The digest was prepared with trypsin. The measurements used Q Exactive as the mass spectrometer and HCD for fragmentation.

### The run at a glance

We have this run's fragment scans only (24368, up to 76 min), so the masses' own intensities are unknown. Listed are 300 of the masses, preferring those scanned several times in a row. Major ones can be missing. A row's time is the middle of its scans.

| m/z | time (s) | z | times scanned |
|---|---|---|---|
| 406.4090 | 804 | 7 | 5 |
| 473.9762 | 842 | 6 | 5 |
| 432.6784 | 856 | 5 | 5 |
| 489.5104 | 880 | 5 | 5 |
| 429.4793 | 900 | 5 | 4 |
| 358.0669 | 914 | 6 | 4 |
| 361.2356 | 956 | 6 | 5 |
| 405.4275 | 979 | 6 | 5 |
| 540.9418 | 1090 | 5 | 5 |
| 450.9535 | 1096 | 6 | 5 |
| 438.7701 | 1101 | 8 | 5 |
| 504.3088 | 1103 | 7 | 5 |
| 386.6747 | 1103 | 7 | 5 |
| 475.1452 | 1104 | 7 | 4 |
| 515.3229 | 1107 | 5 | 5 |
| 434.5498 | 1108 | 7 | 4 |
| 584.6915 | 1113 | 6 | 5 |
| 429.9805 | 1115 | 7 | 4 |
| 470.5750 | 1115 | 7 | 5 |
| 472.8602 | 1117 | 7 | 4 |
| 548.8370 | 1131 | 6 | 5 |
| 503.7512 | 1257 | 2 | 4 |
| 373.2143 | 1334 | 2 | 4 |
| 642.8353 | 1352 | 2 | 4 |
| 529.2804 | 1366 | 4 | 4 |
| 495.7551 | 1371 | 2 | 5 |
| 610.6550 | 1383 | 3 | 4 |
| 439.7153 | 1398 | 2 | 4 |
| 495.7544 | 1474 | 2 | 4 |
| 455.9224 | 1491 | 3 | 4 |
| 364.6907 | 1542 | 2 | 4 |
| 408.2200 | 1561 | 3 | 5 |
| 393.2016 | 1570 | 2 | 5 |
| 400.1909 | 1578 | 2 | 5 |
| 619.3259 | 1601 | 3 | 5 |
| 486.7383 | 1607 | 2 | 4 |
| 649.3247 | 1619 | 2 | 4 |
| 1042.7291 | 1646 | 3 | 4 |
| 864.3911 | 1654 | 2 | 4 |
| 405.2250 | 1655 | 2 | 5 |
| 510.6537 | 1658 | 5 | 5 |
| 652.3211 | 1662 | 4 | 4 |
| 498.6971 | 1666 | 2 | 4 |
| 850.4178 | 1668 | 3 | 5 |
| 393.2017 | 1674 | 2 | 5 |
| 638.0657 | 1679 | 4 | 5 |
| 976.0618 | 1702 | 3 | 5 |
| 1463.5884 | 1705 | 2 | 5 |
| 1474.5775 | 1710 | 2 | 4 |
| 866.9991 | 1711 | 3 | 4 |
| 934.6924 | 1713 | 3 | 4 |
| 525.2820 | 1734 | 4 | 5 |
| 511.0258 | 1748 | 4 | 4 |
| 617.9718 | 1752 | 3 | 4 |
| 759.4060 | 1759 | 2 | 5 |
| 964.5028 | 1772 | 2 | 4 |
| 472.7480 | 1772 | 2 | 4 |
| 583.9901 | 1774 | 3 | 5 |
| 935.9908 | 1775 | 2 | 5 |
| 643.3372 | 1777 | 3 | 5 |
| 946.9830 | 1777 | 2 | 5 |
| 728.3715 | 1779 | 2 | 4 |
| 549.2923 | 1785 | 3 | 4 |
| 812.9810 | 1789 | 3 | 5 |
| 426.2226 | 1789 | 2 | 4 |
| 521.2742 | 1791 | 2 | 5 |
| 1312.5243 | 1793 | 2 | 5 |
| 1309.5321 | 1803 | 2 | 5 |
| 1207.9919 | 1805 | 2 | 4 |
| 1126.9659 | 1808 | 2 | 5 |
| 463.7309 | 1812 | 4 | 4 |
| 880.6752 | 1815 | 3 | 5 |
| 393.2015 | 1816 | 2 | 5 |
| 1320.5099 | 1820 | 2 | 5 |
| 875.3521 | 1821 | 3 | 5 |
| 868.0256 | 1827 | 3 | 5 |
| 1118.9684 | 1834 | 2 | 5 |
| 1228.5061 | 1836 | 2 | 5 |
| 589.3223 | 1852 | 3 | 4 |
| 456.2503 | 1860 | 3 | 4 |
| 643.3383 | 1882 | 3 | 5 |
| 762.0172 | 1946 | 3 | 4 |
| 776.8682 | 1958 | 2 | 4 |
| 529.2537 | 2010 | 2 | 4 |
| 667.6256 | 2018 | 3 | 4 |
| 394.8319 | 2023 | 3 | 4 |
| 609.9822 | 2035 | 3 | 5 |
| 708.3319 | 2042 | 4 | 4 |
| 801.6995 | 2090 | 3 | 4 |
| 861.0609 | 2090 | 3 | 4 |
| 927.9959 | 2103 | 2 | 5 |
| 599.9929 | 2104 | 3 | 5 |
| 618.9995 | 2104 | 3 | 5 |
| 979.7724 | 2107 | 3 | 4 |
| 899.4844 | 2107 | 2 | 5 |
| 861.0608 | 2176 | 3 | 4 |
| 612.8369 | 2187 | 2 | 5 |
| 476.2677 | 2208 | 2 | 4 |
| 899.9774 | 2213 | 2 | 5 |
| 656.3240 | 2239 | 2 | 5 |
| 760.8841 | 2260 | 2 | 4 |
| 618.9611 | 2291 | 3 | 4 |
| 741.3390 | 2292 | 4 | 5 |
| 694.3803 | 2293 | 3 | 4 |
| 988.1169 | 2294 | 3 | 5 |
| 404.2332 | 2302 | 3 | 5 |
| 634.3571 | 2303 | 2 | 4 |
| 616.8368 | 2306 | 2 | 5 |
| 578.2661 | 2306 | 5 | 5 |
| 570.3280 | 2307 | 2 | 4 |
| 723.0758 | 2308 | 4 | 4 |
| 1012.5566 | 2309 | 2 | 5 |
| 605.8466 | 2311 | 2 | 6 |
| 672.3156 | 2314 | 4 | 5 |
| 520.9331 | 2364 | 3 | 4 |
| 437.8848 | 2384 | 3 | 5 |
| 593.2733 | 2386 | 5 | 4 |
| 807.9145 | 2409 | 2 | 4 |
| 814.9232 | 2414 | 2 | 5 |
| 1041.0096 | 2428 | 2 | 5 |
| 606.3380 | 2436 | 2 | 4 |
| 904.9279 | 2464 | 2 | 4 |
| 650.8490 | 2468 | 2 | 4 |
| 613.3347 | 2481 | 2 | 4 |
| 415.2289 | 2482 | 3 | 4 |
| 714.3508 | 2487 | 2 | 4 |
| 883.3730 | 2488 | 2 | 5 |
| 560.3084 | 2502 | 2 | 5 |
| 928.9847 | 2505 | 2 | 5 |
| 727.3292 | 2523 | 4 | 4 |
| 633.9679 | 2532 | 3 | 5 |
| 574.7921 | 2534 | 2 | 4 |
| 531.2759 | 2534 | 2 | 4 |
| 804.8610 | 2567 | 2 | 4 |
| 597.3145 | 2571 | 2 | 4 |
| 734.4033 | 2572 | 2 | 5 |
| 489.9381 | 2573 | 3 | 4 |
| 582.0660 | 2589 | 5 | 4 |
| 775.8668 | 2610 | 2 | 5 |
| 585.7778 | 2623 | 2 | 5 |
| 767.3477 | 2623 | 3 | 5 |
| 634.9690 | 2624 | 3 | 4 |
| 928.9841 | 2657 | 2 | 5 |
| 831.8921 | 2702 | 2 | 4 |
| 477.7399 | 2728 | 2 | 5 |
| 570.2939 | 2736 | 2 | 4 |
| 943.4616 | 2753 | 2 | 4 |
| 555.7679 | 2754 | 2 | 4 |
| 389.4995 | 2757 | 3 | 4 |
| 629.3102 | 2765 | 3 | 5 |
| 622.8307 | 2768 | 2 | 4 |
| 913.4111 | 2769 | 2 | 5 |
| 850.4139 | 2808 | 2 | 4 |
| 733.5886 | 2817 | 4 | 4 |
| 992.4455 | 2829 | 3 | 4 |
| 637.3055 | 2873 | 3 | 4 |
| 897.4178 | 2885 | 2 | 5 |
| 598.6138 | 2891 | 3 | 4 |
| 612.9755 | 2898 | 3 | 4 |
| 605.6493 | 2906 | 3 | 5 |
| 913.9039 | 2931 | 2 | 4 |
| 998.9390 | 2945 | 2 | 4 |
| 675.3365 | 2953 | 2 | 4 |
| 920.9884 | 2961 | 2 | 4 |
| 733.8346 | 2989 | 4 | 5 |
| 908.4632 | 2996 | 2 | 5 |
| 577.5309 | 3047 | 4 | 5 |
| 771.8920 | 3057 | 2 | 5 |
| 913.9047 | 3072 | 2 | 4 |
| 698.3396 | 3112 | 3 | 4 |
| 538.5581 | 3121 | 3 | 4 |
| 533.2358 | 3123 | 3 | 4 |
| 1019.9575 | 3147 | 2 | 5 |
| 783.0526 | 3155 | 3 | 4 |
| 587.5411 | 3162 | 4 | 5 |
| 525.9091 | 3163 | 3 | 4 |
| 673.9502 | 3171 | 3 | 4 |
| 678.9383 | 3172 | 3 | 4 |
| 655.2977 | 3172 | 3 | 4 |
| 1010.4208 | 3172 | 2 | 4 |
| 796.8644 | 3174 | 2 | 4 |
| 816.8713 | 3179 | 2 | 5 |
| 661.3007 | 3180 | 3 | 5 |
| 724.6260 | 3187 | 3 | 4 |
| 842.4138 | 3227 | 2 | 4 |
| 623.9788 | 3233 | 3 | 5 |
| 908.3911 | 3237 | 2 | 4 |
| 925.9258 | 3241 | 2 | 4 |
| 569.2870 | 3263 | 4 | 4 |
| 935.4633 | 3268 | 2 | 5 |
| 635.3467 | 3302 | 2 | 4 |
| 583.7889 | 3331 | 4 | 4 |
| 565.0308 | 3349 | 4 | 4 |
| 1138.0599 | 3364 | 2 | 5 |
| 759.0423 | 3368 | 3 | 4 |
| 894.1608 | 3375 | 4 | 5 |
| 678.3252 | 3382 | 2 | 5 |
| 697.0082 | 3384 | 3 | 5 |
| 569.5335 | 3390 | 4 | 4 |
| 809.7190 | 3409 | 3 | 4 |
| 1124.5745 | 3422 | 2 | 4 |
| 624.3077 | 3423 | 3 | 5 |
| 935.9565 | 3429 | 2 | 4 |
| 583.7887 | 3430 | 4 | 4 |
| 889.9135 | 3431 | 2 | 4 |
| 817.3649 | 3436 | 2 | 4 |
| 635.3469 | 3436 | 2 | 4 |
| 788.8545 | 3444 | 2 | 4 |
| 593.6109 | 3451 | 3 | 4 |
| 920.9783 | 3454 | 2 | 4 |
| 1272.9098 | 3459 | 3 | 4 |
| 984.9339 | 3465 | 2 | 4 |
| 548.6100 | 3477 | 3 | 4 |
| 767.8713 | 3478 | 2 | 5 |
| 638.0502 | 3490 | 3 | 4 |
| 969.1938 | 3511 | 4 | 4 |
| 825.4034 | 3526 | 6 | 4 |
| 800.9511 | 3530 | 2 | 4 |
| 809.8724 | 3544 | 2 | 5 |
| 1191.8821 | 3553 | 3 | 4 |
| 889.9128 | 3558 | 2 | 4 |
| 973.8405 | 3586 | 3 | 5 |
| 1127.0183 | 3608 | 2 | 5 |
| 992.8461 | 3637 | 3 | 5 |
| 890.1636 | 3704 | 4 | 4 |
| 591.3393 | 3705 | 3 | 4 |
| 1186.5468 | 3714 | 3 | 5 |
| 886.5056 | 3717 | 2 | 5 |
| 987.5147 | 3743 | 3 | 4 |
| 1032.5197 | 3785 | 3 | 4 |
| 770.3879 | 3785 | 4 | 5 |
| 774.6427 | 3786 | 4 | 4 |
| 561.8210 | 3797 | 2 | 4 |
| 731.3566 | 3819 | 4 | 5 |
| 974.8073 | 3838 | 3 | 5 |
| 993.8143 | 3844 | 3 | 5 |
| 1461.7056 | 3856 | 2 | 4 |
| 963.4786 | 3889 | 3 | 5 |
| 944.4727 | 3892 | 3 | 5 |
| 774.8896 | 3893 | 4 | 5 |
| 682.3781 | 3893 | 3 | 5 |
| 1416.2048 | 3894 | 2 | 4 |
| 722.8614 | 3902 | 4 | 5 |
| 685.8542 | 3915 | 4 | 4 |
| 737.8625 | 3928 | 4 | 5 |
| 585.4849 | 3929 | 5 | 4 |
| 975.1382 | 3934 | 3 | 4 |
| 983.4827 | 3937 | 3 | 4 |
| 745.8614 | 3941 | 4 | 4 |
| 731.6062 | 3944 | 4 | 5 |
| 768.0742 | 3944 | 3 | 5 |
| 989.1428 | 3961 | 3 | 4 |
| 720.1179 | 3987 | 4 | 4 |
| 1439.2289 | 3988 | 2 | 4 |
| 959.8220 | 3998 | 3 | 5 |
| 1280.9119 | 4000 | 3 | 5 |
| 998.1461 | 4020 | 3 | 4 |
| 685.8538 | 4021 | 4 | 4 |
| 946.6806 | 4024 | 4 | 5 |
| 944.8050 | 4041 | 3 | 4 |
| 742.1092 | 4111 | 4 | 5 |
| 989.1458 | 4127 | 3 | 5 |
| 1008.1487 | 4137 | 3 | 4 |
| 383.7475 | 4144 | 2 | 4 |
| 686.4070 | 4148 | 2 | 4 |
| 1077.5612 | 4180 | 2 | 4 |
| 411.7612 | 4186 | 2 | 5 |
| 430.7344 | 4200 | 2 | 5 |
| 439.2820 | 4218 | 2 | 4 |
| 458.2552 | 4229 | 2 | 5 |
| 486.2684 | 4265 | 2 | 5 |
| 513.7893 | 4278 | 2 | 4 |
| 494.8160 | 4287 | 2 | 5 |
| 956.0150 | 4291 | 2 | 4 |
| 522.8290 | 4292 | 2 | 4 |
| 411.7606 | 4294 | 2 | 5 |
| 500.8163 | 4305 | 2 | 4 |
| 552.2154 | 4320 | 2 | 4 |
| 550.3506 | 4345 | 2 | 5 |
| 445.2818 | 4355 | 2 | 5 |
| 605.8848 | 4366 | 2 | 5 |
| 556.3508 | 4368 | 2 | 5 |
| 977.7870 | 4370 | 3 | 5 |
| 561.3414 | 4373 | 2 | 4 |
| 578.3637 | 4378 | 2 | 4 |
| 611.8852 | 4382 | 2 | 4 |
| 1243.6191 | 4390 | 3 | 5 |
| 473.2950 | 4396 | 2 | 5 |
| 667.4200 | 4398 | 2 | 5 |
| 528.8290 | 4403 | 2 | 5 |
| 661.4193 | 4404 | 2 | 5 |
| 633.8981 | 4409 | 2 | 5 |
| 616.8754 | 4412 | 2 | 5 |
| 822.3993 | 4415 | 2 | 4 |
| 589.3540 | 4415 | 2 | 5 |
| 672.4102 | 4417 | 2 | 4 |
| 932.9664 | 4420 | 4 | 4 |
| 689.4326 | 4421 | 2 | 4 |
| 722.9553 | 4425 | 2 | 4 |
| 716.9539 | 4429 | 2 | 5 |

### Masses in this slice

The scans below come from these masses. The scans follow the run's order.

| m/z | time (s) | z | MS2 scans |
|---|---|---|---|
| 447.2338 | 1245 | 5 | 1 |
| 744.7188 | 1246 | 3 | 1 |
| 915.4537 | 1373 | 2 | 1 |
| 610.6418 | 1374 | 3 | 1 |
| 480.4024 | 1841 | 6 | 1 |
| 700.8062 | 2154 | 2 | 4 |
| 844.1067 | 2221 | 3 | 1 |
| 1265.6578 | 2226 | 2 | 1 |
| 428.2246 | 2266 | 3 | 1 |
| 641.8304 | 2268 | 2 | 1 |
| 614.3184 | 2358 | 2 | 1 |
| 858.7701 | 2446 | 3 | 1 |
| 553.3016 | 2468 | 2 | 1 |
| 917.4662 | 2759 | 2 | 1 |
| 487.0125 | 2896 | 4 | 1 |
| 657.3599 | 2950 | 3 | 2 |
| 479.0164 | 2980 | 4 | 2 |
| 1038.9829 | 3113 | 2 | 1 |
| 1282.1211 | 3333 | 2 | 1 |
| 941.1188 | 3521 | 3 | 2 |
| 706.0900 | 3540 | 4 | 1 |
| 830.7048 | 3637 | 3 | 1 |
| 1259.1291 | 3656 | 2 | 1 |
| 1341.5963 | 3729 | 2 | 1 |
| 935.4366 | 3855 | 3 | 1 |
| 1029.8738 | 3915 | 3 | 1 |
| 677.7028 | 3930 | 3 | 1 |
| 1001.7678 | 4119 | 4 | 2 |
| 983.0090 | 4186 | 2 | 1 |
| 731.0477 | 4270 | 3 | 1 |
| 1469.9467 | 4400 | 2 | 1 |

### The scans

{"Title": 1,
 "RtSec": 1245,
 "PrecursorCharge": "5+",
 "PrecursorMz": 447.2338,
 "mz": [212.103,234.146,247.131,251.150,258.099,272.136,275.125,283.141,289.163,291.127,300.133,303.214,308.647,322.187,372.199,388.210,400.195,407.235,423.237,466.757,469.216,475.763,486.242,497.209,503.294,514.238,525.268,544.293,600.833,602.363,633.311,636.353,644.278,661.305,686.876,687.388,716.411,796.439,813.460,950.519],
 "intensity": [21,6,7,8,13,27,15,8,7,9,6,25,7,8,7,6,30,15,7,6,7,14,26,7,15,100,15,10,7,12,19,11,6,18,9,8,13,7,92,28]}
Marked peaks: int(PN) at 212.103 | int(HH-CO) at 247.131 | int(IH) at 251.150 | b2 at 272.136 | int(HH) at 275.125 | y2 at 303.214 | int(AIH) at 322.187 | a3 at 372.199 | int(IHH) at 388.210 | b3 at 400.195 | y7^2 at 407.235 | int(TAIH) at 423.237 | y8-H2O^2 at 466.757 | y8^2 at 475.763 | a4 at 486.242 | b4-NH3 at 497.209 | y4 at 503.294 | b4 at 514.238 | y9^2 at 544.293 | y10^2 at 600.833 | y5 at 602.363 | b12-NH3^2 at 633.311 | y11^2 at 636.353 | b5-NH3 at 644.278 | b5 at 661.305 | y12^2 at 686.876 | y6 at 716.411 | y7-NH3 at 796.439 | y7 at 813.460 | y8 at 950.519
First choice: RDQNFAGATAIHHPNVAEKR
Est. probability: 99%

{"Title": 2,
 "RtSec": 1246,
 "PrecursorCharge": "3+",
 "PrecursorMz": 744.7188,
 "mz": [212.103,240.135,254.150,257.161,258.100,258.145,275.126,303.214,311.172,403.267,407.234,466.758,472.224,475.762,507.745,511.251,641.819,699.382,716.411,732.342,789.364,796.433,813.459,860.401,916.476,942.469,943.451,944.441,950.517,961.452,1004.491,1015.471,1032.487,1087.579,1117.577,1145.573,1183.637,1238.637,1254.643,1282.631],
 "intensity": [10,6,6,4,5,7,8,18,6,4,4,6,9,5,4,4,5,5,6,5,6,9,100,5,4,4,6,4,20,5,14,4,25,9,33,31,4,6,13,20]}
The same neutral mass as scan 1, in a different charge state and at about the same time. Shared peaks include scan 1's y2, y6, y7, y7^2, y8 and y8^2.
Marked peaks: int(PN) at 212.103 | int(EK-H2O) at 240.135 | int(EK) at 258.145 | int(HH) at 275.126 | y2 at 303.214 | int(PNV) at 311.172 | y7^2 at 407.234 | y8-H2O^2 at 466.758 | b9-H2O^2 at 472.224 | y8^2 at 475.762 | b10-H2O^2 at 507.745 | int(PNVAE) at 511.251 | b12^2 at 641.819 | y6-NH3 at 699.382 | y6 at 716.411 | b6 at 732.342 | b7 at 789.364 | y7-NH3 at 796.433 | y7 at 813.459 | b8 at 860.401 | y8 at 950.517 | b9 at 961.452 | a10 at 1004.491 | b10-NH3 at 1015.471 | b10 at 1032.487 | y9 at 1087.579 | a11 at 1117.577 | b11 at 1145.573 | y10-NH3 at 1183.637 | a12 at 1254.643 | b12 at 1282.631
First choice: RDQNFAGATAIHHPNVAEKR
Est. probability: 99%

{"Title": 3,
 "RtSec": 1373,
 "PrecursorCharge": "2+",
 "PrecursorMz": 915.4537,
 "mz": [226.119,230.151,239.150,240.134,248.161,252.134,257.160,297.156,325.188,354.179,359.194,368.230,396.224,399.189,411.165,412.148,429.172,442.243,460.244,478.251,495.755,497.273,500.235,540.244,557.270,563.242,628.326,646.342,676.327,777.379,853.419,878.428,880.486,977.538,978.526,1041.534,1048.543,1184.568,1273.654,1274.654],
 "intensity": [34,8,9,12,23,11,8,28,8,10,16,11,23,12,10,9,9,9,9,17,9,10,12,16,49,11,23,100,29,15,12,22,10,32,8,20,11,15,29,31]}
Marked peaks: int(PQ) at 226.119 | y2-H2O at 230.151 | b2-H2O at 239.150 | b2-NH3 at 240.134 | y2 at 248.161 | b2 at 257.160 | int(PQA) at 297.156 | b3-NH3 at 354.179 | y3-H2O at 359.194 | int(PQAV) at 396.224 | int(PATE) at 399.189 | int(QNAD) at 429.172 | b4 at 442.243 | y4-H2O at 460.244 | y4 at 478.251 | int(PQAVT) at 497.273 | int(PATET) at 500.235 | b5-NH3 at 540.244 | b5 at 557.270 | y6-H2O at 628.326 | y6 at 646.342 | y7 at 777.379 | b8 at 853.419 | y8 at 878.428 | y10 at 1048.543 | b11 at 1184.568 | y12 at 1273.654 | y12 iso1 at 1274.654
First choice: KQNADPQAVTMPATETK
Est. probability: 90%

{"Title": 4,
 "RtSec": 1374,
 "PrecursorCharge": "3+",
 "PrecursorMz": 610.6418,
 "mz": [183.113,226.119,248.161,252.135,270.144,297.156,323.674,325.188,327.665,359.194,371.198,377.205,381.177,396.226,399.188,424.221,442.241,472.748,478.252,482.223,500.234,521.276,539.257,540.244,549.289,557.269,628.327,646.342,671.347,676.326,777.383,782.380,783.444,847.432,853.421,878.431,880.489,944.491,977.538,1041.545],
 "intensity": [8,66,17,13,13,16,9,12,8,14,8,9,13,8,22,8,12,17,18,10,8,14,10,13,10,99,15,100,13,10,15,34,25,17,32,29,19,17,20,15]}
The same neutral mass as scan 3, in a different charge state and at about the same time. The peaks in common include that scan's b4, b5, b8, y2, y4, y6, y7 and y8.
Marked peaks: int(PQ) at 226.119 | y2 at 248.161 | int(PAT-H2O) at 252.135 | int(PAT) at 270.144 | int(PQA) at 297.156 | y6^2 at 323.674 | b6^2 at 327.665 | y3-H2O at 359.194 | y3 at 377.205 | int(PQAV) at 396.226 | int(PATE) at 399.188 | b4 at 442.241 | y4 at 478.252 | int(PATET) at 500.234 | b5-H2O at 539.257 | b5-NH3 at 540.244 | y5 at 549.289 | b5 at 557.269 | y6-H2O at 628.327 | y6 at 646.342 | y7 at 777.383 | b7 at 782.380 | b8 at 853.421 | y8 at 878.431
First choice: KQNADPQAVTMPATETK
Est. probability: 99%

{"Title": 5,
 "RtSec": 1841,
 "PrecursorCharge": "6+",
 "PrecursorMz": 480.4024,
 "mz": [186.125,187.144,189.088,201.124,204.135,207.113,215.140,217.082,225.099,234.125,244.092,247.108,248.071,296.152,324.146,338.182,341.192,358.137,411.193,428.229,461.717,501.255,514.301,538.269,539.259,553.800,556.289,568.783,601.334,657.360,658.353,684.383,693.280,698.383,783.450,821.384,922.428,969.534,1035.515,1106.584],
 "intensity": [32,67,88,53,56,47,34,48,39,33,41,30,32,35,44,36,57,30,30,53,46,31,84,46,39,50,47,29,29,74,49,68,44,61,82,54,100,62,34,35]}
Marked peaks: y2-H2O at 186.125 | b2 at 201.124 | y2 at 204.135 | y3 at 341.192 | y4 at 428.229 | y12^3 at 501.255 | y5-H2O at 538.269 | y5-NH3 at 539.259 | y9^2 at 553.800 | y5 at 556.289 | y6 at 684.383 | y7 at 783.450 | y8 at 969.534 | y9 at 1106.584
First choice: ISC(cam)KTSGYTFTEYTMHWVKQSHGK via the M+1 peak
Est. probability: 90%

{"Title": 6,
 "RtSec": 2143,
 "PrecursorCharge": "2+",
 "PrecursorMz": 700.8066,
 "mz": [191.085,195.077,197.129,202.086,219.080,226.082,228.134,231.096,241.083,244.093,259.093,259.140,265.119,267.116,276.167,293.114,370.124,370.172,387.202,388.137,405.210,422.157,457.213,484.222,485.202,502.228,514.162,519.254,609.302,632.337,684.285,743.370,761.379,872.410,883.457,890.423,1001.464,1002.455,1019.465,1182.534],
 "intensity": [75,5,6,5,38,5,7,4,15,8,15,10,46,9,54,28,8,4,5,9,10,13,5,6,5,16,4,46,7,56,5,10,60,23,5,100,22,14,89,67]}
Marked peaks: a2 at 191.085 | b2 at 219.080 | int(NE-H2O) at 226.082 | int(IN) at 228.134 | int(ET) at 231.096 | int(EE-H2O) at 241.083 | int(NE) at 244.093 | int(EE) at 259.093 | y2-NH3 at 259.140 | int(YE-CO) at 265.119 | y2 at 276.167 | int(YE) at 293.114 | int(EEE-H2O) at 370.124 | y3-H2O at 387.202 | int(EEE) at 388.137 | y3 at 405.210 | int(YEE) at 422.157 | y4-NH3 at 502.228 | y4 at 519.254 | y5 at 632.337 | y6-H2O at 743.370 | y6 at 761.379 | y7-H2O at 872.410 | y7 at 890.423 | y8-H2O at 1001.464 | y8 at 1019.465 | y9 at 1182.534
First choice: SMYEEEINETR
Est. probability: 99%

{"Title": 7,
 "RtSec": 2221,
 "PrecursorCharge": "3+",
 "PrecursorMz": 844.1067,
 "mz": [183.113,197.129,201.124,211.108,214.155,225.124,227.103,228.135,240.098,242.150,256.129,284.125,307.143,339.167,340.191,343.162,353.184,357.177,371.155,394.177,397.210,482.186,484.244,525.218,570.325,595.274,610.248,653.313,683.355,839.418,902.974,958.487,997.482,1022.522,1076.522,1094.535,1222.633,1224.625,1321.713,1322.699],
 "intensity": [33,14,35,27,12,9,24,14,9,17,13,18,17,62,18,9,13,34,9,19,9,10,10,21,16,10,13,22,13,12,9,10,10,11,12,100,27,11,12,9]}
Marked peaks: a2 at 201.124 | b2-H2O at 211.108 | int(QL-CO) at 214.155 | int(PE) at 227.103 | int(VQ) at 228.135 | int(QL) at 242.150 | int(GPE) at 284.125 | y2 at 307.143 | b3-H2O at 339.167 | b3 at 357.177 | int(SGPE) at 371.155 | y3 at 394.177 | int(GPEL) at 397.210 | y4 at 525.218 | int(P(ox)GASVK(me)) at 570.325 | y17^2 at 902.974 | y18-NH3^2 at 958.487 | y19-NH3^2 at 1022.522 | y10-H2O at 1076.522 | y10 at 1094.535 | y11 at 1222.633 | y12 at 1321.713
First choice: EVQLQQSGPELVKP(ox)GASVK(me)MSC(cam)K
Est. probability: 25%
Competing matches: EVQLQQSGPELVKPGASVK(me)M(ox)SC(cam)K, probability 15%; something unlisted, probability 60%
Localization is not certain.

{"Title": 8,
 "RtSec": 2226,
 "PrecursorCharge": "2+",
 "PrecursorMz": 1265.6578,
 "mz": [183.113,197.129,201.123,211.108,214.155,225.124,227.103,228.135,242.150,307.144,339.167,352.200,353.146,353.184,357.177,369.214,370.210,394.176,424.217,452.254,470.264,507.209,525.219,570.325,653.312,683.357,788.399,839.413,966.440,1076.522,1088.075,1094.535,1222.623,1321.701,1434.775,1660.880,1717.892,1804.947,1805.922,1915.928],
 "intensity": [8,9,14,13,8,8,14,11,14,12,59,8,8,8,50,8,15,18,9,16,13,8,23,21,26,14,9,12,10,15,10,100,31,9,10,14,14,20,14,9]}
Marked peaks: a2 at 201.123 | b2-H2O at 211.108 | int(QL-CO) at 214.155 | int(PE) at 227.103 | int(VQ) at 228.135 | int(QL) at 242.150 | y2 at 307.144 | b3-H2O at 339.167 | b3 at 357.177 | int(QLQ) at 370.210 | y3 at 394.176 | b4-H2O at 452.254 | b4 at 470.264 | y4-H2O at 507.209 | y4 at 525.219 | int(P(ox)GASVK(me)) at 570.325 | y10-H2O at 1076.522 | y10 at 1094.535 | y11 at 1222.623 | y12 at 1321.701 | y13 at 1434.775 | y15 at 1660.880 | y16 at 1717.892 | y17 at 1804.947
First choice: EVQLQQSGPELVKP(ox)GASVK(me)MSC(cam)K
Est. probability: 85%
Competing matches: something unlisted, probability 15%

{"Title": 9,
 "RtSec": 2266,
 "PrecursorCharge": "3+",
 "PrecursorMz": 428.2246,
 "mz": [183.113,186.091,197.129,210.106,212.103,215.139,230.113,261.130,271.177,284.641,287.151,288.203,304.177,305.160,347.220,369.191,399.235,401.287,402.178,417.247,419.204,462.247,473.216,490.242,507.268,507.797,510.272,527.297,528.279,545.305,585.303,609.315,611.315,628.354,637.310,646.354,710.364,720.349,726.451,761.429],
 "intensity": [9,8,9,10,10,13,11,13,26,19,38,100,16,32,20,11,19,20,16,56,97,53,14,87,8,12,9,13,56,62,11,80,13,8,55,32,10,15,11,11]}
Marked peaks: b3^2 at 210.106 | int(TQ-H2O) at 212.103 | int(TQ) at 230.113 | y2-NH3 at 271.177 | b2-NH3 at 287.151 | y2 at 288.203 | b2 at 304.177 | y3-H2O at 399.235 | b3-NH3 at 402.178 | y3 at 417.247 | b3 at 419.204 | a4 at 462.247 | b4-NH3 at 473.216 | b4 at 490.242 | y4-H2O at 527.297 | y4-NH3 at 528.279 | y4 at 545.305 | a5 at 609.315 | b5 at 637.310 | y5 at 646.354 | b6-H2O at 720.349
First choice: FRDAFTQELR
Est. probability: 99%

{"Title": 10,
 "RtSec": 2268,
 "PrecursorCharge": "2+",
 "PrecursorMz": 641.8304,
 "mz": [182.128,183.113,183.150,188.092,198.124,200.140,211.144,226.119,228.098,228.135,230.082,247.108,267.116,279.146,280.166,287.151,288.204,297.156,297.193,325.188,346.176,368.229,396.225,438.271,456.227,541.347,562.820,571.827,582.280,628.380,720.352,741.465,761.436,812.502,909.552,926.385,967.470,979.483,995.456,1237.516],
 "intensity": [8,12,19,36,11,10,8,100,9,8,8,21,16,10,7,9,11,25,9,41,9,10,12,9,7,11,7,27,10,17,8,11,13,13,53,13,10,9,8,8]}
Marked peaks: b2-NH3 at 287.151 | y2 at 288.204 | b6-H2O at 720.352 | y8 at 979.483 | b8 at 995.456
First choice: FRDAFTQELR
Est. probability: 60%
Competing matches: something unlisted, probability 40%

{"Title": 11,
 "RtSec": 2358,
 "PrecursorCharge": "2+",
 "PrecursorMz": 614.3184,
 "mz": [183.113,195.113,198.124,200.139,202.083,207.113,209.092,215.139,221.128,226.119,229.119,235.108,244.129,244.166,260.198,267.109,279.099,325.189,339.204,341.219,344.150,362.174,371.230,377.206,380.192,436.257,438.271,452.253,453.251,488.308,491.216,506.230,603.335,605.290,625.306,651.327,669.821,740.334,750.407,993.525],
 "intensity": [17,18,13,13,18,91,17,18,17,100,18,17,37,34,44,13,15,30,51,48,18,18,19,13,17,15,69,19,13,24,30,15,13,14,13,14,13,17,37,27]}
Marked peaks: a2 at 207.113 | b2 at 235.108 | y2 at 260.198 | int(FDV) at 362.174 | y3-H2O at 371.230 | y4 at 488.308 | int(FDVE) at 491.216 | int(DKFD) at 506.230 | y5 at 603.335 | b5 at 625.306 | b6 at 740.334 | y6 at 750.407 | y8 at 993.525
First choice: AYDKFDVEIK
Est. probability: 99%

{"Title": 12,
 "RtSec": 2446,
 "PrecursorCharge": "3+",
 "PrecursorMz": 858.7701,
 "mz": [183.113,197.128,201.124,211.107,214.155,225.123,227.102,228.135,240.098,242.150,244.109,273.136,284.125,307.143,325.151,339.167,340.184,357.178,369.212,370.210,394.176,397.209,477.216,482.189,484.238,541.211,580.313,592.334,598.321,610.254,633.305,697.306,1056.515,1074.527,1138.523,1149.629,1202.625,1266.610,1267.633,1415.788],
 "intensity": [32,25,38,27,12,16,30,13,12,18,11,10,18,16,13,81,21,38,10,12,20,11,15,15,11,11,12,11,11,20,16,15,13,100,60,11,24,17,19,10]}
Marked peaks: a2 at 201.124 | b2-H2O at 211.107 | int(GPE) at 284.125 | y2 at 307.143 | b3-H2O at 339.167 | int(PEL) at 340.184 | b3 at 357.178 | int(QLQ) at 370.210 | y3 at 394.176 | int(GPEL) at 397.209 | y4-CH4SO at 477.216 | y4 at 541.211 | b5-H2O at 580.313 | b5 at 598.321 | y10-CH4SO at 1074.527 | y10 at 1138.523 | y11-CH4SO at 1202.625 | y11 at 1266.610
First choice: EVQLQQSGPELVKPGASVK(cm)M(ox)SC(cam)K
Est. probability: 35%
Competing matches: something unlisted, probability 65%

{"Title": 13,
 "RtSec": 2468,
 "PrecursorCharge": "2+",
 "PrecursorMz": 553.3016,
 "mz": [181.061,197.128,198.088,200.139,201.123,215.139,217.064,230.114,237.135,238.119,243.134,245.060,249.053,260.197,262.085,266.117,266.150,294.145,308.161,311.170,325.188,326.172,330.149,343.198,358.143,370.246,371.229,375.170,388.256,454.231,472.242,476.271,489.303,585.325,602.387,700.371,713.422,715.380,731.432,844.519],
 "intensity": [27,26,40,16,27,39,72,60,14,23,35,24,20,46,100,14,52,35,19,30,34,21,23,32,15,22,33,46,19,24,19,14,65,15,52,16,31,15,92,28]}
Marked peaks: int(LT-H2O) at 197.128 | b2-CH4SO at 198.088 | int(LT) at 215.139 | int(TQ) at 230.114 | int(IE) at 243.134 | b2-NH3 at 245.060 | y2 at 260.197 | b2 at 262.085 | b3-CH4SO at 311.170 | int(LTQ-H2O) at 325.188 | int(LTQ) at 343.198 | b3-NH3 at 358.143 | y3-H2O at 370.246 | y3-NH3 at 371.229 | b3 at 375.170 | y3 at 388.256 | int(ELTQ) at 472.242 | y4 at 489.303 | y5 at 602.387 | y6-H2O at 713.422 | y6 at 731.432 | y7 at 844.519
First choice: M(ox)NIELTQLK
Est. probability: 99%

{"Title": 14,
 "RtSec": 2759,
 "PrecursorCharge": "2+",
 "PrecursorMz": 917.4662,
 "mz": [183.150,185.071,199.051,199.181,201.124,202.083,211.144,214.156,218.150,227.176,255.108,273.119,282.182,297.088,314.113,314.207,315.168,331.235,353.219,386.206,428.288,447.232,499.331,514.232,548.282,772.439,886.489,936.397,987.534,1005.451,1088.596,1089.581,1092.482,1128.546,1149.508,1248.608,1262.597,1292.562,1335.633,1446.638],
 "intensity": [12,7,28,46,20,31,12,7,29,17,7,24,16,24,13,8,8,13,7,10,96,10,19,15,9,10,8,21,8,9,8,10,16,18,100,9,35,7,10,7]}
Marked peaks: a2 at 199.181 | y2-NH3 at 201.124 | y2 at 218.150 | b2 at 227.176 | int(SNA-H2O) at 255.108 | int(SNA) at 273.119 | int(LAP) at 282.182 | b3 at 314.207 | int(ISN) at 315.168 | y3 at 331.235 | int(APLA) at 353.219 | int(ISNA) at 386.206 | y4 at 428.288 | y5 at 499.331 | y7 at 772.439 | y8 at 886.489 | y9 at 987.534 | y10 at 1088.596 | y11 at 1248.608 | y12 at 1335.633
First choice: IISNASC(cam)TTNC(cam)LAPLAK
Est. probability: 99%

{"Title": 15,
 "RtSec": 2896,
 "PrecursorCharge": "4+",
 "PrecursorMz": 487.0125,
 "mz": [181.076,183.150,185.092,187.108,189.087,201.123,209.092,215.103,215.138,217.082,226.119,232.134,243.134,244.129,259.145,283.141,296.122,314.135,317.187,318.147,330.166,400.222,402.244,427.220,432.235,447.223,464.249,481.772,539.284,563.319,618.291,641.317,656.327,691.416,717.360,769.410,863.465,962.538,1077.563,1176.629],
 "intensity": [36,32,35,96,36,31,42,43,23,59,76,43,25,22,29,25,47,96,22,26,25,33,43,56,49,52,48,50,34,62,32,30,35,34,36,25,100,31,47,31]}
Marked peaks: int(PS) at 185.092 | a2 at 187.108 | int(SE-CO) at 189.087 | b2 at 215.103 | int(EI-CO) at 215.138 | int(SE) at 217.082 | int(EI) at 243.134 | int(DK) at 244.129 | int(PSE-H2O) at 296.122 | int(PSE) at 314.135 | int(VW(diox)) at 318.147 | int(SEI) at 330.166 | int(VGDK) at 400.222 | int(PSEI) at 427.220 | y7^2 at 432.235 | y3-NH3 at 447.223 | y3 at 464.249 | y8^2 at 481.772 | y9^2 at 539.284 | y4 at 563.319 | int(PSEIVD) at 641.317 | b6 at 656.327 | y5 at 691.416 | b7 at 769.410 | y7 at 863.465 | y8 at 962.538 | y9 at 1077.563 | y10 at 1176.629
First choice: VDKPSEIVDVGDKVW(diox)VK
Est. probability: 90%

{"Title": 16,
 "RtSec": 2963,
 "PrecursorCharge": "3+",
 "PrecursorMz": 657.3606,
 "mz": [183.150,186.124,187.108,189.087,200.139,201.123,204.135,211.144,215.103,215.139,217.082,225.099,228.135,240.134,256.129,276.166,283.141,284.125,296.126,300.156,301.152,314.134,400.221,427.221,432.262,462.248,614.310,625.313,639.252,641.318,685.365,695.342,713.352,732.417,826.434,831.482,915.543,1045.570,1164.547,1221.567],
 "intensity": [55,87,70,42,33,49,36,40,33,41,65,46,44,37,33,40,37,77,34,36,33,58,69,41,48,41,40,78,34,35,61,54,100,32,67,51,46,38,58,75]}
Marked peaks: a2 at 187.108 | b2 at 215.103 | b4-H2O^2 at 240.134 | int(PSE-H2O) at 296.126 | int(GDK) at 301.152 | int(PSE) at 314.134 | b3 at 400.221 | int(PSEI) at 427.221 | y3 at 432.262 | int(PSEIVD) at 641.318 | b6-H2O at 695.342 | b6 at 713.352 | b7 at 826.434 | y7 at 831.482 | y9 at 1045.570
First choice: VDK(cam)PSEIVDVGDKVWVK
Est. probability: 25%
Competing matches: (cam)-VDKPSEIVDVGDKVWVK, probability 15%; something unlisted, probability 60%
Localization is not certain.

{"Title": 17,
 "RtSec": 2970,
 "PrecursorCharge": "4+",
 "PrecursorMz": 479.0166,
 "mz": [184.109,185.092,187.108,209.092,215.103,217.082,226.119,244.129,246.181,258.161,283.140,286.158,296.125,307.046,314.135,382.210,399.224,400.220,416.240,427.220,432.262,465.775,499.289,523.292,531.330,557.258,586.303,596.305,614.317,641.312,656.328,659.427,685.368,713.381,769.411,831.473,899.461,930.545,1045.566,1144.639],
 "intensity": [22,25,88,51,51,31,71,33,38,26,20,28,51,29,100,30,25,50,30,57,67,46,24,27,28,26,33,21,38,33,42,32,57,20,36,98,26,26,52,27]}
Against scan 15, this peptide measures about 31.98 Da lighter. Recurring here: scan 15's b2, b6 and b7. Moved by the same mass, divided by the ion's charge: that scan's y3 to 432.262, y4 to 531.330, y5 to 659.427, y7 to 831.473, y7^2 to 416.240.
Marked peaks: int(PS) at 185.092 | a2 at 187.108 | b2 at 215.103 | int(SE) at 217.082 | int(DK) at 244.129 | y2 at 246.181 | int(VW-CO) at 258.161 | int(VW) at 286.158 | int(PSE-H2O) at 296.125 | int(PSE) at 314.135 | int(VGDK) at 400.220 | y7^2 at 416.240 | int(PSEI) at 427.220 | y3 at 432.262 | y8^2 at 465.775 | y9^2 at 523.292 | y4 at 531.330 | int(PSEIVD) at 641.312 | b6 at 656.328 | y5 at 659.427 | y12-NH3^2 at 685.368 | b7 at 769.411 | y7 at 831.473 | y8 at 930.545 | y9 at 1045.566 | y10 at 1144.639
First choice: VDKPSEIVDVGDKVWVK
Est. probability: 99%

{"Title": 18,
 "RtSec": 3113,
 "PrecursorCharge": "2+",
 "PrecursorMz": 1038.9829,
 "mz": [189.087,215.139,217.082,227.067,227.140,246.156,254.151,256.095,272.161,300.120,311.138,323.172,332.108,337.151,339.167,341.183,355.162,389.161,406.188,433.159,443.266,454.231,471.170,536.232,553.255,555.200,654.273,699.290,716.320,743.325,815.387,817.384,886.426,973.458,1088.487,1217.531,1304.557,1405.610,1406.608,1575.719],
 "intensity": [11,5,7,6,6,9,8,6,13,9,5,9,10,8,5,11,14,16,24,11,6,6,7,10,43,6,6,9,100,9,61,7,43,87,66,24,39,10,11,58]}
Marked peaks: int(SE-CO) at 189.087 | int(SE) at 217.082 | y2 at 246.156 | int(YF) at 311.138 | int(SED) at 332.108 | y3-NH3 at 389.161 | y3 at 406.188 | int(YFC(cam)) at 471.170 | y4-NH3 at 536.232 | y4 at 553.255 | y5-NH3 at 699.290 | y5 at 716.320 | y6 at 815.387 | y7 at 886.426 | y8 at 973.458 | y9 at 1088.487 | y10 at 1217.531 | y11 at 1304.557
First choice: MQLSSLISEDSAVYFC(cam)AR
Est. probability: 90%

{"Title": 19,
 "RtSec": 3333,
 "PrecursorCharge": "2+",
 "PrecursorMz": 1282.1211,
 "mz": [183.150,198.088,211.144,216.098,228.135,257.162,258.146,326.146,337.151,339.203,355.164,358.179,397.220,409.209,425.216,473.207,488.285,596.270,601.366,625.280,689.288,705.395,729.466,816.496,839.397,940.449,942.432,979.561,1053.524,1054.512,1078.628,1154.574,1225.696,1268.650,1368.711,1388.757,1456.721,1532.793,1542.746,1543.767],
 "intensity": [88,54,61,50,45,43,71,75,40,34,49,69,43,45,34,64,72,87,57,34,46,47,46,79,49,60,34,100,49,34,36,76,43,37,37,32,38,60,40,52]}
Marked peaks: b2-H2O at 198.088 | b2 at 216.098 | y2-H2O at 257.162 | y2-NH3 at 258.146 | b3-H2O at 326.146 | int(QPI) at 339.203 | y4 at 488.285 | y5 at 601.366 | y6 at 729.466 | y7 at 816.496 | y8 at 979.561
First choice: NTQPIMDTDGSYFIYSKLNVQK via the M+1 peak
Est. probability: 75%
Competing matches: NTQ(deam)PIMDTDGSYFIYSKLNVQK, probability 10%
The 1 Da shift has two readings: isotope or deamidation.

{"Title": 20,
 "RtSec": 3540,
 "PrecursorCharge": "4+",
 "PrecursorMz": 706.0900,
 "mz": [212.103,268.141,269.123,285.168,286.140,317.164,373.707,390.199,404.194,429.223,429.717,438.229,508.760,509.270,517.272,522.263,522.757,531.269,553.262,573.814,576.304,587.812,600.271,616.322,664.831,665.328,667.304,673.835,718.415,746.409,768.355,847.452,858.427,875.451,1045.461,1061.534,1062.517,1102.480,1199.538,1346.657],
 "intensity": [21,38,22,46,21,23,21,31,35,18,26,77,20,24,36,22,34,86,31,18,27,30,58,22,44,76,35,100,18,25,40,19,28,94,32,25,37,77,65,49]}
Marked peaks: int(PGG) at 212.103 | b2-NH3 at 268.141 | int(PGGG) at 269.123 | b2 at 285.168 | int(IGD) at 286.140 | b6^2 at 317.164 | b7^2 at 373.707 | y3 at 390.199 | b8-H2O^2 at 429.223 | b8-NH3^2 at 429.717 | b8^2 at 438.229 | b9-H2O^2 at 522.263 | b9-NH3^2 at 522.757 | b9^2 at 531.269 | y4 at 553.262 | b5 at 576.304 | b10^2 at 587.812 | y11^2 at 600.271 | b11^2 at 616.322 | b12-H2O^2 at 664.831 | b12-NH3^2 at 665.328 | y5 at 667.304 | b12^2 at 673.835 | a7 at 718.415 | b7 at 746.409 | y6 at 768.355 | a8 at 847.452 | b8-NH3 at 858.427 | b8 at 875.451 | y9 at 1045.461 | b9 at 1061.534 | y10 at 1102.480 | y11 at 1199.538 | b12 at 1346.657
First choice: QRPGHGLEWIGDIYPGGGYTNYNEK
Est. probability: 99%

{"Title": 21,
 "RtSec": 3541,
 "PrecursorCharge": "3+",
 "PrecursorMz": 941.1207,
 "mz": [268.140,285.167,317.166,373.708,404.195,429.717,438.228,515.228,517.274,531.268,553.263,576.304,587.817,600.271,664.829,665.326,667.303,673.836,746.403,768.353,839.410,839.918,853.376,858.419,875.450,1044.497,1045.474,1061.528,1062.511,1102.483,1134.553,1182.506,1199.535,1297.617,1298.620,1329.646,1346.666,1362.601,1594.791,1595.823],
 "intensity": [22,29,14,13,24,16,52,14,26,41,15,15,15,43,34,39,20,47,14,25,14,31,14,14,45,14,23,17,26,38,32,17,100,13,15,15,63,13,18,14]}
Same neutral mass as scan 20, at another charge and at about the same time. Shared peaks include scan 20's b12, b12^2, y4, y5, y6, y10, y11 and y11^2.
Marked peaks: b2-NH3 at 268.140 | b2 at 285.167 | b6^2 at 317.166 | b7^2 at 373.708 | b8-NH3^2 at 429.717 | b8^2 at 438.228 | b9^2 at 531.268 | y4 at 553.263 | b5 at 576.304 | b10^2 at 587.817 | y11^2 at 600.271 | b12-H2O^2 at 664.829 | b12-NH3^2 at 665.326 | y5 at 667.303 | b12^2 at 673.836 | b7 at 746.403 | y6 at 768.353 | b8-NH3 at 858.419 | b8 at 875.450 | b9-NH3 at 1044.497 | b9 at 1061.528 | y10 at 1102.483 | y11-NH3 at 1182.506 | y11 at 1199.535 | b12-NH3 at 1329.646 | b12 at 1346.666 | y12 at 1362.601
First choice: QRPGHGLEWIGDIYPGGGYTNYNEK
Est. probability: 99%

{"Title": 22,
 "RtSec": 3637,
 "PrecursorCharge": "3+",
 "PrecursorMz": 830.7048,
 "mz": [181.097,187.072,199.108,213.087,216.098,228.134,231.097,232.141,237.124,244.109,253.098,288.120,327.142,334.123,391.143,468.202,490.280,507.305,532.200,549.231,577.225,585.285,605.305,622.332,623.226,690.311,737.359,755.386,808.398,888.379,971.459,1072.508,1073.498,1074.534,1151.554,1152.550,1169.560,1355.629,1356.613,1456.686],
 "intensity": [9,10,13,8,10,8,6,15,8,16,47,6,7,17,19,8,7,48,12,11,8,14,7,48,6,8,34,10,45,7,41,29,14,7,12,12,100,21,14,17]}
Marked peaks: int(PT-H2O) at 181.097 | int(GE) at 187.072 | int(PT) at 199.108 | int(TE-H2O) at 213.087 | int(NT) at 216.098 | int(IN) at 228.134 | int(TE) at 231.097 | y2 at 232.141 | int(GW) at 244.109 | int(ETG) at 288.120 | b2 at 334.123 | b3 at 391.143 | y4-NH3 at 490.280 | y4 at 507.305 | a4 at 549.231 | b4 at 577.225 | y10^2 at 585.285 | y5-NH3 at 605.305 | y5 at 622.332 | b5 at 690.311 | y6 at 737.359 | y7 at 808.398 | b7-NH3 at 888.379 | y8 at 971.459 | y9 at 1072.508 | y10-H2O at 1151.554 | y10-H2O iso1 at 1152.550 | y10 at 1169.560 | y12 at 1355.629 | y13 at 1456.686
First choice: WM(ox)GWINTETGEPTYADDFKGR
Est. probability: 98%

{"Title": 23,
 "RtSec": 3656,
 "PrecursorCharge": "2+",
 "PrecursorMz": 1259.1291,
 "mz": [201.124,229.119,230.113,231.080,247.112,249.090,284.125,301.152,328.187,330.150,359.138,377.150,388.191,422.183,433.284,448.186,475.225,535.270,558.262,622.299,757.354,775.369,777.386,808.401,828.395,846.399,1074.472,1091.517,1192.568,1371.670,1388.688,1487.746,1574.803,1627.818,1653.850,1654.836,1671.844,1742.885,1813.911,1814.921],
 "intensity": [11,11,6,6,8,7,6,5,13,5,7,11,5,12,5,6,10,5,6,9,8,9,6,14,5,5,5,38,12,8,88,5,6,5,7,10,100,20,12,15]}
Marked peaks: a2 at 201.124 | b2 at 229.119 | int(PGE) at 284.125 | b3 at 328.187 | int(M(ox)TQ-H2O) at 359.138 | int(M(ox)TQ) at 377.150 | y3 at 422.183 | int(SISC(cam)) at 448.186 | b4 at 475.225 | y4 at 535.270 | b5-H2O at 558.262 | y5 at 622.299 | y7 at 808.401 | y10 at 1091.517 | y11 at 1192.568 | y18 at 1813.911 | y18 iso1 at 1814.921
First choice: DIVM(ox)TQT(-h2o)APSALVTPGESVSISC(cam)R
Est. probability: 15%
Competing matches: DIVM(ox)TQATPS(-h2o)ALVTPGESVSISC(cam)R, probability 10%; DIVM(ox)TQTAPS(-h2o)ALVTPGESVSISC(cam)R, probability 10%; something unlisted, probability 65%

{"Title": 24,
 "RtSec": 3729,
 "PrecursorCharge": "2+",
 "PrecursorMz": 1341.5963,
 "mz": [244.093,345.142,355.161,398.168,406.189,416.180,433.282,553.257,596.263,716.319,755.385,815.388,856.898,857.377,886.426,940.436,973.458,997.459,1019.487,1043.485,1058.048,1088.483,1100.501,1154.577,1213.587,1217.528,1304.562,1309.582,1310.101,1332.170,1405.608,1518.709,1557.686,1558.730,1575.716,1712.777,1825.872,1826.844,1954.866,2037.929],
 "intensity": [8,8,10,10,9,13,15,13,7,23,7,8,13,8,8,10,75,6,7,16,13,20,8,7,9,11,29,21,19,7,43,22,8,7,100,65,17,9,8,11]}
Marked peaks: b3-H2O at 244.093 | b4-H2O at 345.142 | y3 at 406.189 | b5-H2O at 416.180 | y4 at 553.257 | y5 at 716.319 | y6 at 815.388 | y15^2 at 857.377 | y7 at 886.426 | y8 at 973.458 | y18^2 at 1043.485 | y16 at 1826.844
First choice: SSSTAYMQLSSLTSENSAVYFC(cam)AR + a sodium ion in place of a proton (+21.982 Da) (site open)
Est. probability: 40%
Competing matches: something unlisted, probability 60%

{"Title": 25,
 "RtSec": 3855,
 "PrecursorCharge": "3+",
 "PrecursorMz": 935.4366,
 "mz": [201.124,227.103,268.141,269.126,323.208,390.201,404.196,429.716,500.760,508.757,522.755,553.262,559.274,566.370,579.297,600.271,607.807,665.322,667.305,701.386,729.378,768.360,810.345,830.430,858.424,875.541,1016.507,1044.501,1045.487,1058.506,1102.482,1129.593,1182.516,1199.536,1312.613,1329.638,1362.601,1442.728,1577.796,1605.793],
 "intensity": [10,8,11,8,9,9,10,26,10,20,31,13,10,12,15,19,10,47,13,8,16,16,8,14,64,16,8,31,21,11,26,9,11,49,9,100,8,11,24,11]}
Relative to scan 20, this peptide measures about 17.04 Da lighter. Recurring here: scan 20's y3, y4, y5, y6, y10, y11 and y11^2. Shifted by that mass, divided by the ion's charge: that scan's b5 to 559.274, b7 to 729.378, b8 to 858.424, b8^2 to 429.716, b9 to 1044.501.
Marked peaks: b2 at 268.141 | int(PGGG) at 269.126 | y3 at 390.201 | b8^2 at 429.716 | b9^2 at 522.755 | y4 at 553.262 | b5 at 559.274 | b10^2 at 579.297 | y11^2 at 600.271 | b11^2 at 607.807 | b12^2 at 665.322 | y5 at 667.305 | a7 at 701.386 | b7 at 729.378 | y6 at 768.360 | a8 at 830.430 | b8 at 858.424 | a9 at 1016.507 | b9 at 1044.501 | y10 at 1102.482 | y11-NH3 at 1182.516 | y11 at 1199.536 | b12-NH3 at 1312.613 | b12 at 1329.638 | y12 at 1362.601 | b13 at 1442.728 | a14 at 1577.796 | b14 at 1605.793
First choice: (pyro)-QRPGHGLEWIGDIYPGGGYTNYNEK
Est. probability: 90%

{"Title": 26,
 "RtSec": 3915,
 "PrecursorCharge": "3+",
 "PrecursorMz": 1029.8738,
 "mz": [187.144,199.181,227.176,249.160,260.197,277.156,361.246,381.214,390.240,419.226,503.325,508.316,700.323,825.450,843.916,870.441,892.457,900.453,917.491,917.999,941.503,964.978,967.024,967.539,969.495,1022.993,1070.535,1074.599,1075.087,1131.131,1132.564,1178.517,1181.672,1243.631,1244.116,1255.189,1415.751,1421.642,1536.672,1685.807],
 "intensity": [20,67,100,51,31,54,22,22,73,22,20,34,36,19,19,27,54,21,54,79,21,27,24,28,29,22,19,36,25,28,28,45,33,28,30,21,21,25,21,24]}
Marked peaks: y17^2 at 917.999 | y18^2 at 967.539 | y20^2 at 1074.599 | y21^2 at 1131.131 | y22^2 at 1181.672 | y23^2 at 1255.189 | y26^2 at 1415.751
First choice: QESSFFTLTIVPHGYTEVAN(deam)IPVARPGR
Est. probability: 40%
Competing matches: something unlisted, probability 60%

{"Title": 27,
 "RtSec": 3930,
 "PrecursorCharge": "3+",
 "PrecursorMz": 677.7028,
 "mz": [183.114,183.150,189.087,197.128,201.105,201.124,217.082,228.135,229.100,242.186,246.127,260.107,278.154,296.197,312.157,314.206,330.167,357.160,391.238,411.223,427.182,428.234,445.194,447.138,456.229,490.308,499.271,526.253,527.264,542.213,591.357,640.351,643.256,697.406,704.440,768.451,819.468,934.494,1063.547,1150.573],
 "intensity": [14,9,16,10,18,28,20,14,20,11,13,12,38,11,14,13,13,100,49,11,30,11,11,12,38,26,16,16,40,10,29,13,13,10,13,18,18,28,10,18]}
Marked peaks: b2 at 242.186 | y2 at 278.154 | int(LTV-H2O) at 296.197 | int(LSE-H2O) at 312.157 | int(LTV) at 314.206 | int(LSE) at 330.167 | int(PMQ) at 357.160 | y3 at 391.238 | int(LSED) at 445.194 | int(SEDD) at 447.138 | int(PMQV) at 456.229 | y4 at 490.308 | int(PMQVA) at 527.264 | y5 at 591.357 | int(PMQVAL) at 640.351 | b6 at 697.406 | y6 at 704.440 | b7 at 768.451 | y7 at 819.468 | y8 at 934.494 | y9 at 1063.547 | y10 at 1150.573
First choice: LKPMQVALSEDDLTVLMK
Est. probability: 99%

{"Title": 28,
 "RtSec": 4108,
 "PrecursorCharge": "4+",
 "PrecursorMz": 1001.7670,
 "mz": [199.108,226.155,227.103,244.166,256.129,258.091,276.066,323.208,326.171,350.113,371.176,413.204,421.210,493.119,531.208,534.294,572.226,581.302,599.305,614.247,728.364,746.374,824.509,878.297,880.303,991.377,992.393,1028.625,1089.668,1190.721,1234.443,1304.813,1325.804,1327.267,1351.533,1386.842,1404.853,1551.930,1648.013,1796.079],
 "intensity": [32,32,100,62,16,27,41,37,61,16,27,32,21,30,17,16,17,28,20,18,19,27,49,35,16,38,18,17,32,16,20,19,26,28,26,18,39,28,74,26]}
Marked peaks: y2-H2O at 226.155 | y2 at 244.166 | b2 at 276.066 | int(PPK) at 323.208 | int(VPE) at 326.171 | int(PC(cam)I) at 371.176 | int(PEVS) at 413.204 | int(SSVF) at 421.210 | b4 at 493.119 | int(PC(cam)IC(cam)) at 531.208 | int(PEVSSV) at 599.305 | y15^2 at 824.509 | b7 at 878.297 | b8 at 991.377 | b10-H2O at 1234.443 | y12 at 1325.804 | y24^2 at 1327.267 | b11 at 1351.533 | y15 at 1648.013
First choice: DC(cam)GC(cam)KPC(cam)IC(cam)TVPEVSSVFIFPPKPKDVLTITLTPK
Est. probability: 60%
Competing matches: something unlisted, probability 40%

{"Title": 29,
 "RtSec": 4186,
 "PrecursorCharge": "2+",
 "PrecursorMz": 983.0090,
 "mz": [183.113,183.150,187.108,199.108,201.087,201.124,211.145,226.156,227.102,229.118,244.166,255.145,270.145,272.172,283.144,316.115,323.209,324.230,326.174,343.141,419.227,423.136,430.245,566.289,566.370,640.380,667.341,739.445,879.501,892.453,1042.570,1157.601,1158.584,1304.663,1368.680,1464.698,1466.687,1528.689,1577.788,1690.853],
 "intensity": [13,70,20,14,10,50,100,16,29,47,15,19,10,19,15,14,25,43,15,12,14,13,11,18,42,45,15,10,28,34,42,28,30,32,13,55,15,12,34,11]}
Marked peaks: a2 at 183.150 | b2 at 211.145 | y2-NH3 at 255.145 | y2 at 272.172 | b3 at 324.230 | int(C(cam)FD) at 423.136 | y4 at 430.245 | y6 at 640.380 | y7 at 739.445 | y10-CH4SO at 1042.570 | y11-CH4SO at 1157.601 | y12-CH4SO at 1304.663 | y12 at 1368.680 | y13-CH4SO at 1464.698 | y13 at 1528.689 | y14-CH4SO at 1577.788
First choice: LPIIC(cam)FDYGM(ox)VPISAPR
Est. probability: 99%

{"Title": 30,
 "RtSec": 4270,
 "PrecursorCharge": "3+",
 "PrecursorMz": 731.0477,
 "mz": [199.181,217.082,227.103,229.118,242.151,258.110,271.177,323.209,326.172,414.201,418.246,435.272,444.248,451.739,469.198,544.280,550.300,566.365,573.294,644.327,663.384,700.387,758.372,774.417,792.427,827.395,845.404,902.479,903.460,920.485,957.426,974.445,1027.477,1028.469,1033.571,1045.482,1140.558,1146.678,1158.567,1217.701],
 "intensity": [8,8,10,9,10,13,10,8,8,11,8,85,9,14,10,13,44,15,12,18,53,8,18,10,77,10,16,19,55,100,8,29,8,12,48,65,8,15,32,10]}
Marked peaks: int(SE) at 217.082 | int(DL) at 229.118 | int(IQ) at 242.151 | int(QE) at 258.110 | y2-NH3 at 271.177 | b8-H2O^2 at 414.201 | y3-NH3 at 418.246 | y3 at 435.272 | b4 at 444.248 | y7-H2O^2 at 451.739 | y4 at 550.300 | b5 at 573.294 | b6 at 644.327 | y5 at 663.384 | b7 at 758.372 | y13^2 at 774.417 | y6 at 792.427 | b8-H2O at 827.395 | b8 at 845.404 | y7-H2O at 902.479 | y7-NH3 at 903.460 | y7 at 920.485 | b9-NH3 at 957.426 | b9 at 974.445 | b10-H2O at 1027.477 | y8 at 1033.571 | b10 at 1045.482 | b11-H2O at 1140.558 | b11 at 1158.567 | y10 at 1217.701
First choice: KSDLEANSEALIQEIDFLR
Est. probability: 99%

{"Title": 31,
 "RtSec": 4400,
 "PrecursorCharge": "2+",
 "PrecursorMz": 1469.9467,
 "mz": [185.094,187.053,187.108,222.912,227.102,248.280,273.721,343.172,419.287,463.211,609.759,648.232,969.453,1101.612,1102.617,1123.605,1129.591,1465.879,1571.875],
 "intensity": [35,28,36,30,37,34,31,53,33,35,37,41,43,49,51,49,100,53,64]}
Marked peaks: none
First choice: no peptide assigned

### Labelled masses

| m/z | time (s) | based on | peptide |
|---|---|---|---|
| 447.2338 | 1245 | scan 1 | RDQNFAGATAIHHPNVAEKR |
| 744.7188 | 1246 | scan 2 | RDQNFAGATAIHHPNVAEKR |
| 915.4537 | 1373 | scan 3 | KQNADPQAVTMPATETK |
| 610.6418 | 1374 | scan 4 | KQNADPQAVTMPATETK |
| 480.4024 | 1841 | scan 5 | ISC(cam)KTSGYTFTEYTMHWVKQSHGK via the M+1 peak |
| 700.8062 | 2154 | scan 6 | SMYEEEINETR |
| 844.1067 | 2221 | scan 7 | EVQLQQSGPELVKP(ox)GASVK(me)MSC(cam)K (only a guess) |
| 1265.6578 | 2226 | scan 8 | EVQLQQSGPELVKP(ox)GASVK(me)MSC(cam)K |
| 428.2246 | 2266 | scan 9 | FRDAFTQELR |
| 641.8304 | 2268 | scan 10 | FRDAFTQELR (uncertain) |
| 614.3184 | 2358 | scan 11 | AYDKFDVEIK |
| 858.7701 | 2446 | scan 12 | EVQLQQSGPELVKPGASVK(cm)M(ox)SC(cam)K (only a guess) |
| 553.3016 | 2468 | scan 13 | M(ox)NIELTQLK |
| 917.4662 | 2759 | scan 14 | IISNASC(cam)TTNC(cam)LAPLAK |
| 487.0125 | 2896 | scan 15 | VDKPSEIVDVGDKVW(diox)VK |
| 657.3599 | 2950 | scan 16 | VDK(cam)PSEIVDVGDKVWVK (only a guess) |
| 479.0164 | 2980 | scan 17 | VDKPSEIVDVGDKVWVK |
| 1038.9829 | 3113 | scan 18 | MQLSSLISEDSAVYFC(cam)AR |
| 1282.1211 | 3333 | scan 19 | NTQPIMDTDGSYFIYSKLNVQK via the M+1 peak (uncertain) |
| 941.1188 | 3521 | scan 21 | QRPGHGLEWIGDIYPGGGYTNYNEK |
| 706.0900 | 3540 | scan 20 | QRPGHGLEWIGDIYPGGGYTNYNEK |
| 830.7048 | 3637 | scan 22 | WM(ox)GWINTETGEPTYADDFKGR |
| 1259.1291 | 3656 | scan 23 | DIVM(ox)TQT(-h2o)APSALVTPGESVSISC(cam)R (only a guess) |
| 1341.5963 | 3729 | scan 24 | SSSTAYMQLSSLTSENSAVYFC(cam)AR with a sodium ion in place of a proton (+21.982 Da) (unlocalised) (only a guess) |
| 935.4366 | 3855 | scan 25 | (pyro)-QRPGHGLEWIGDIYPGGGYTNYNEK |
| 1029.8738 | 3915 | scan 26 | QESSFFTLTIVPHGYTEVAN(deam)IPVARPGR (only a guess) |
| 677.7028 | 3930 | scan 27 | LKPMQVALSEDDLTVLMK |
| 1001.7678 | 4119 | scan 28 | DC(cam)GC(cam)KPC(cam)IC(cam)TVPEVSSVFIFPPKPKDVLTITLTPK (uncertain) |
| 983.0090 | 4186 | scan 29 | LPIIC(cam)FDYGM(ox)VPISAPR |
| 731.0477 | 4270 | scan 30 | KSDLEANSEALIQEIDFLR |
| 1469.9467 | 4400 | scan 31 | unknown |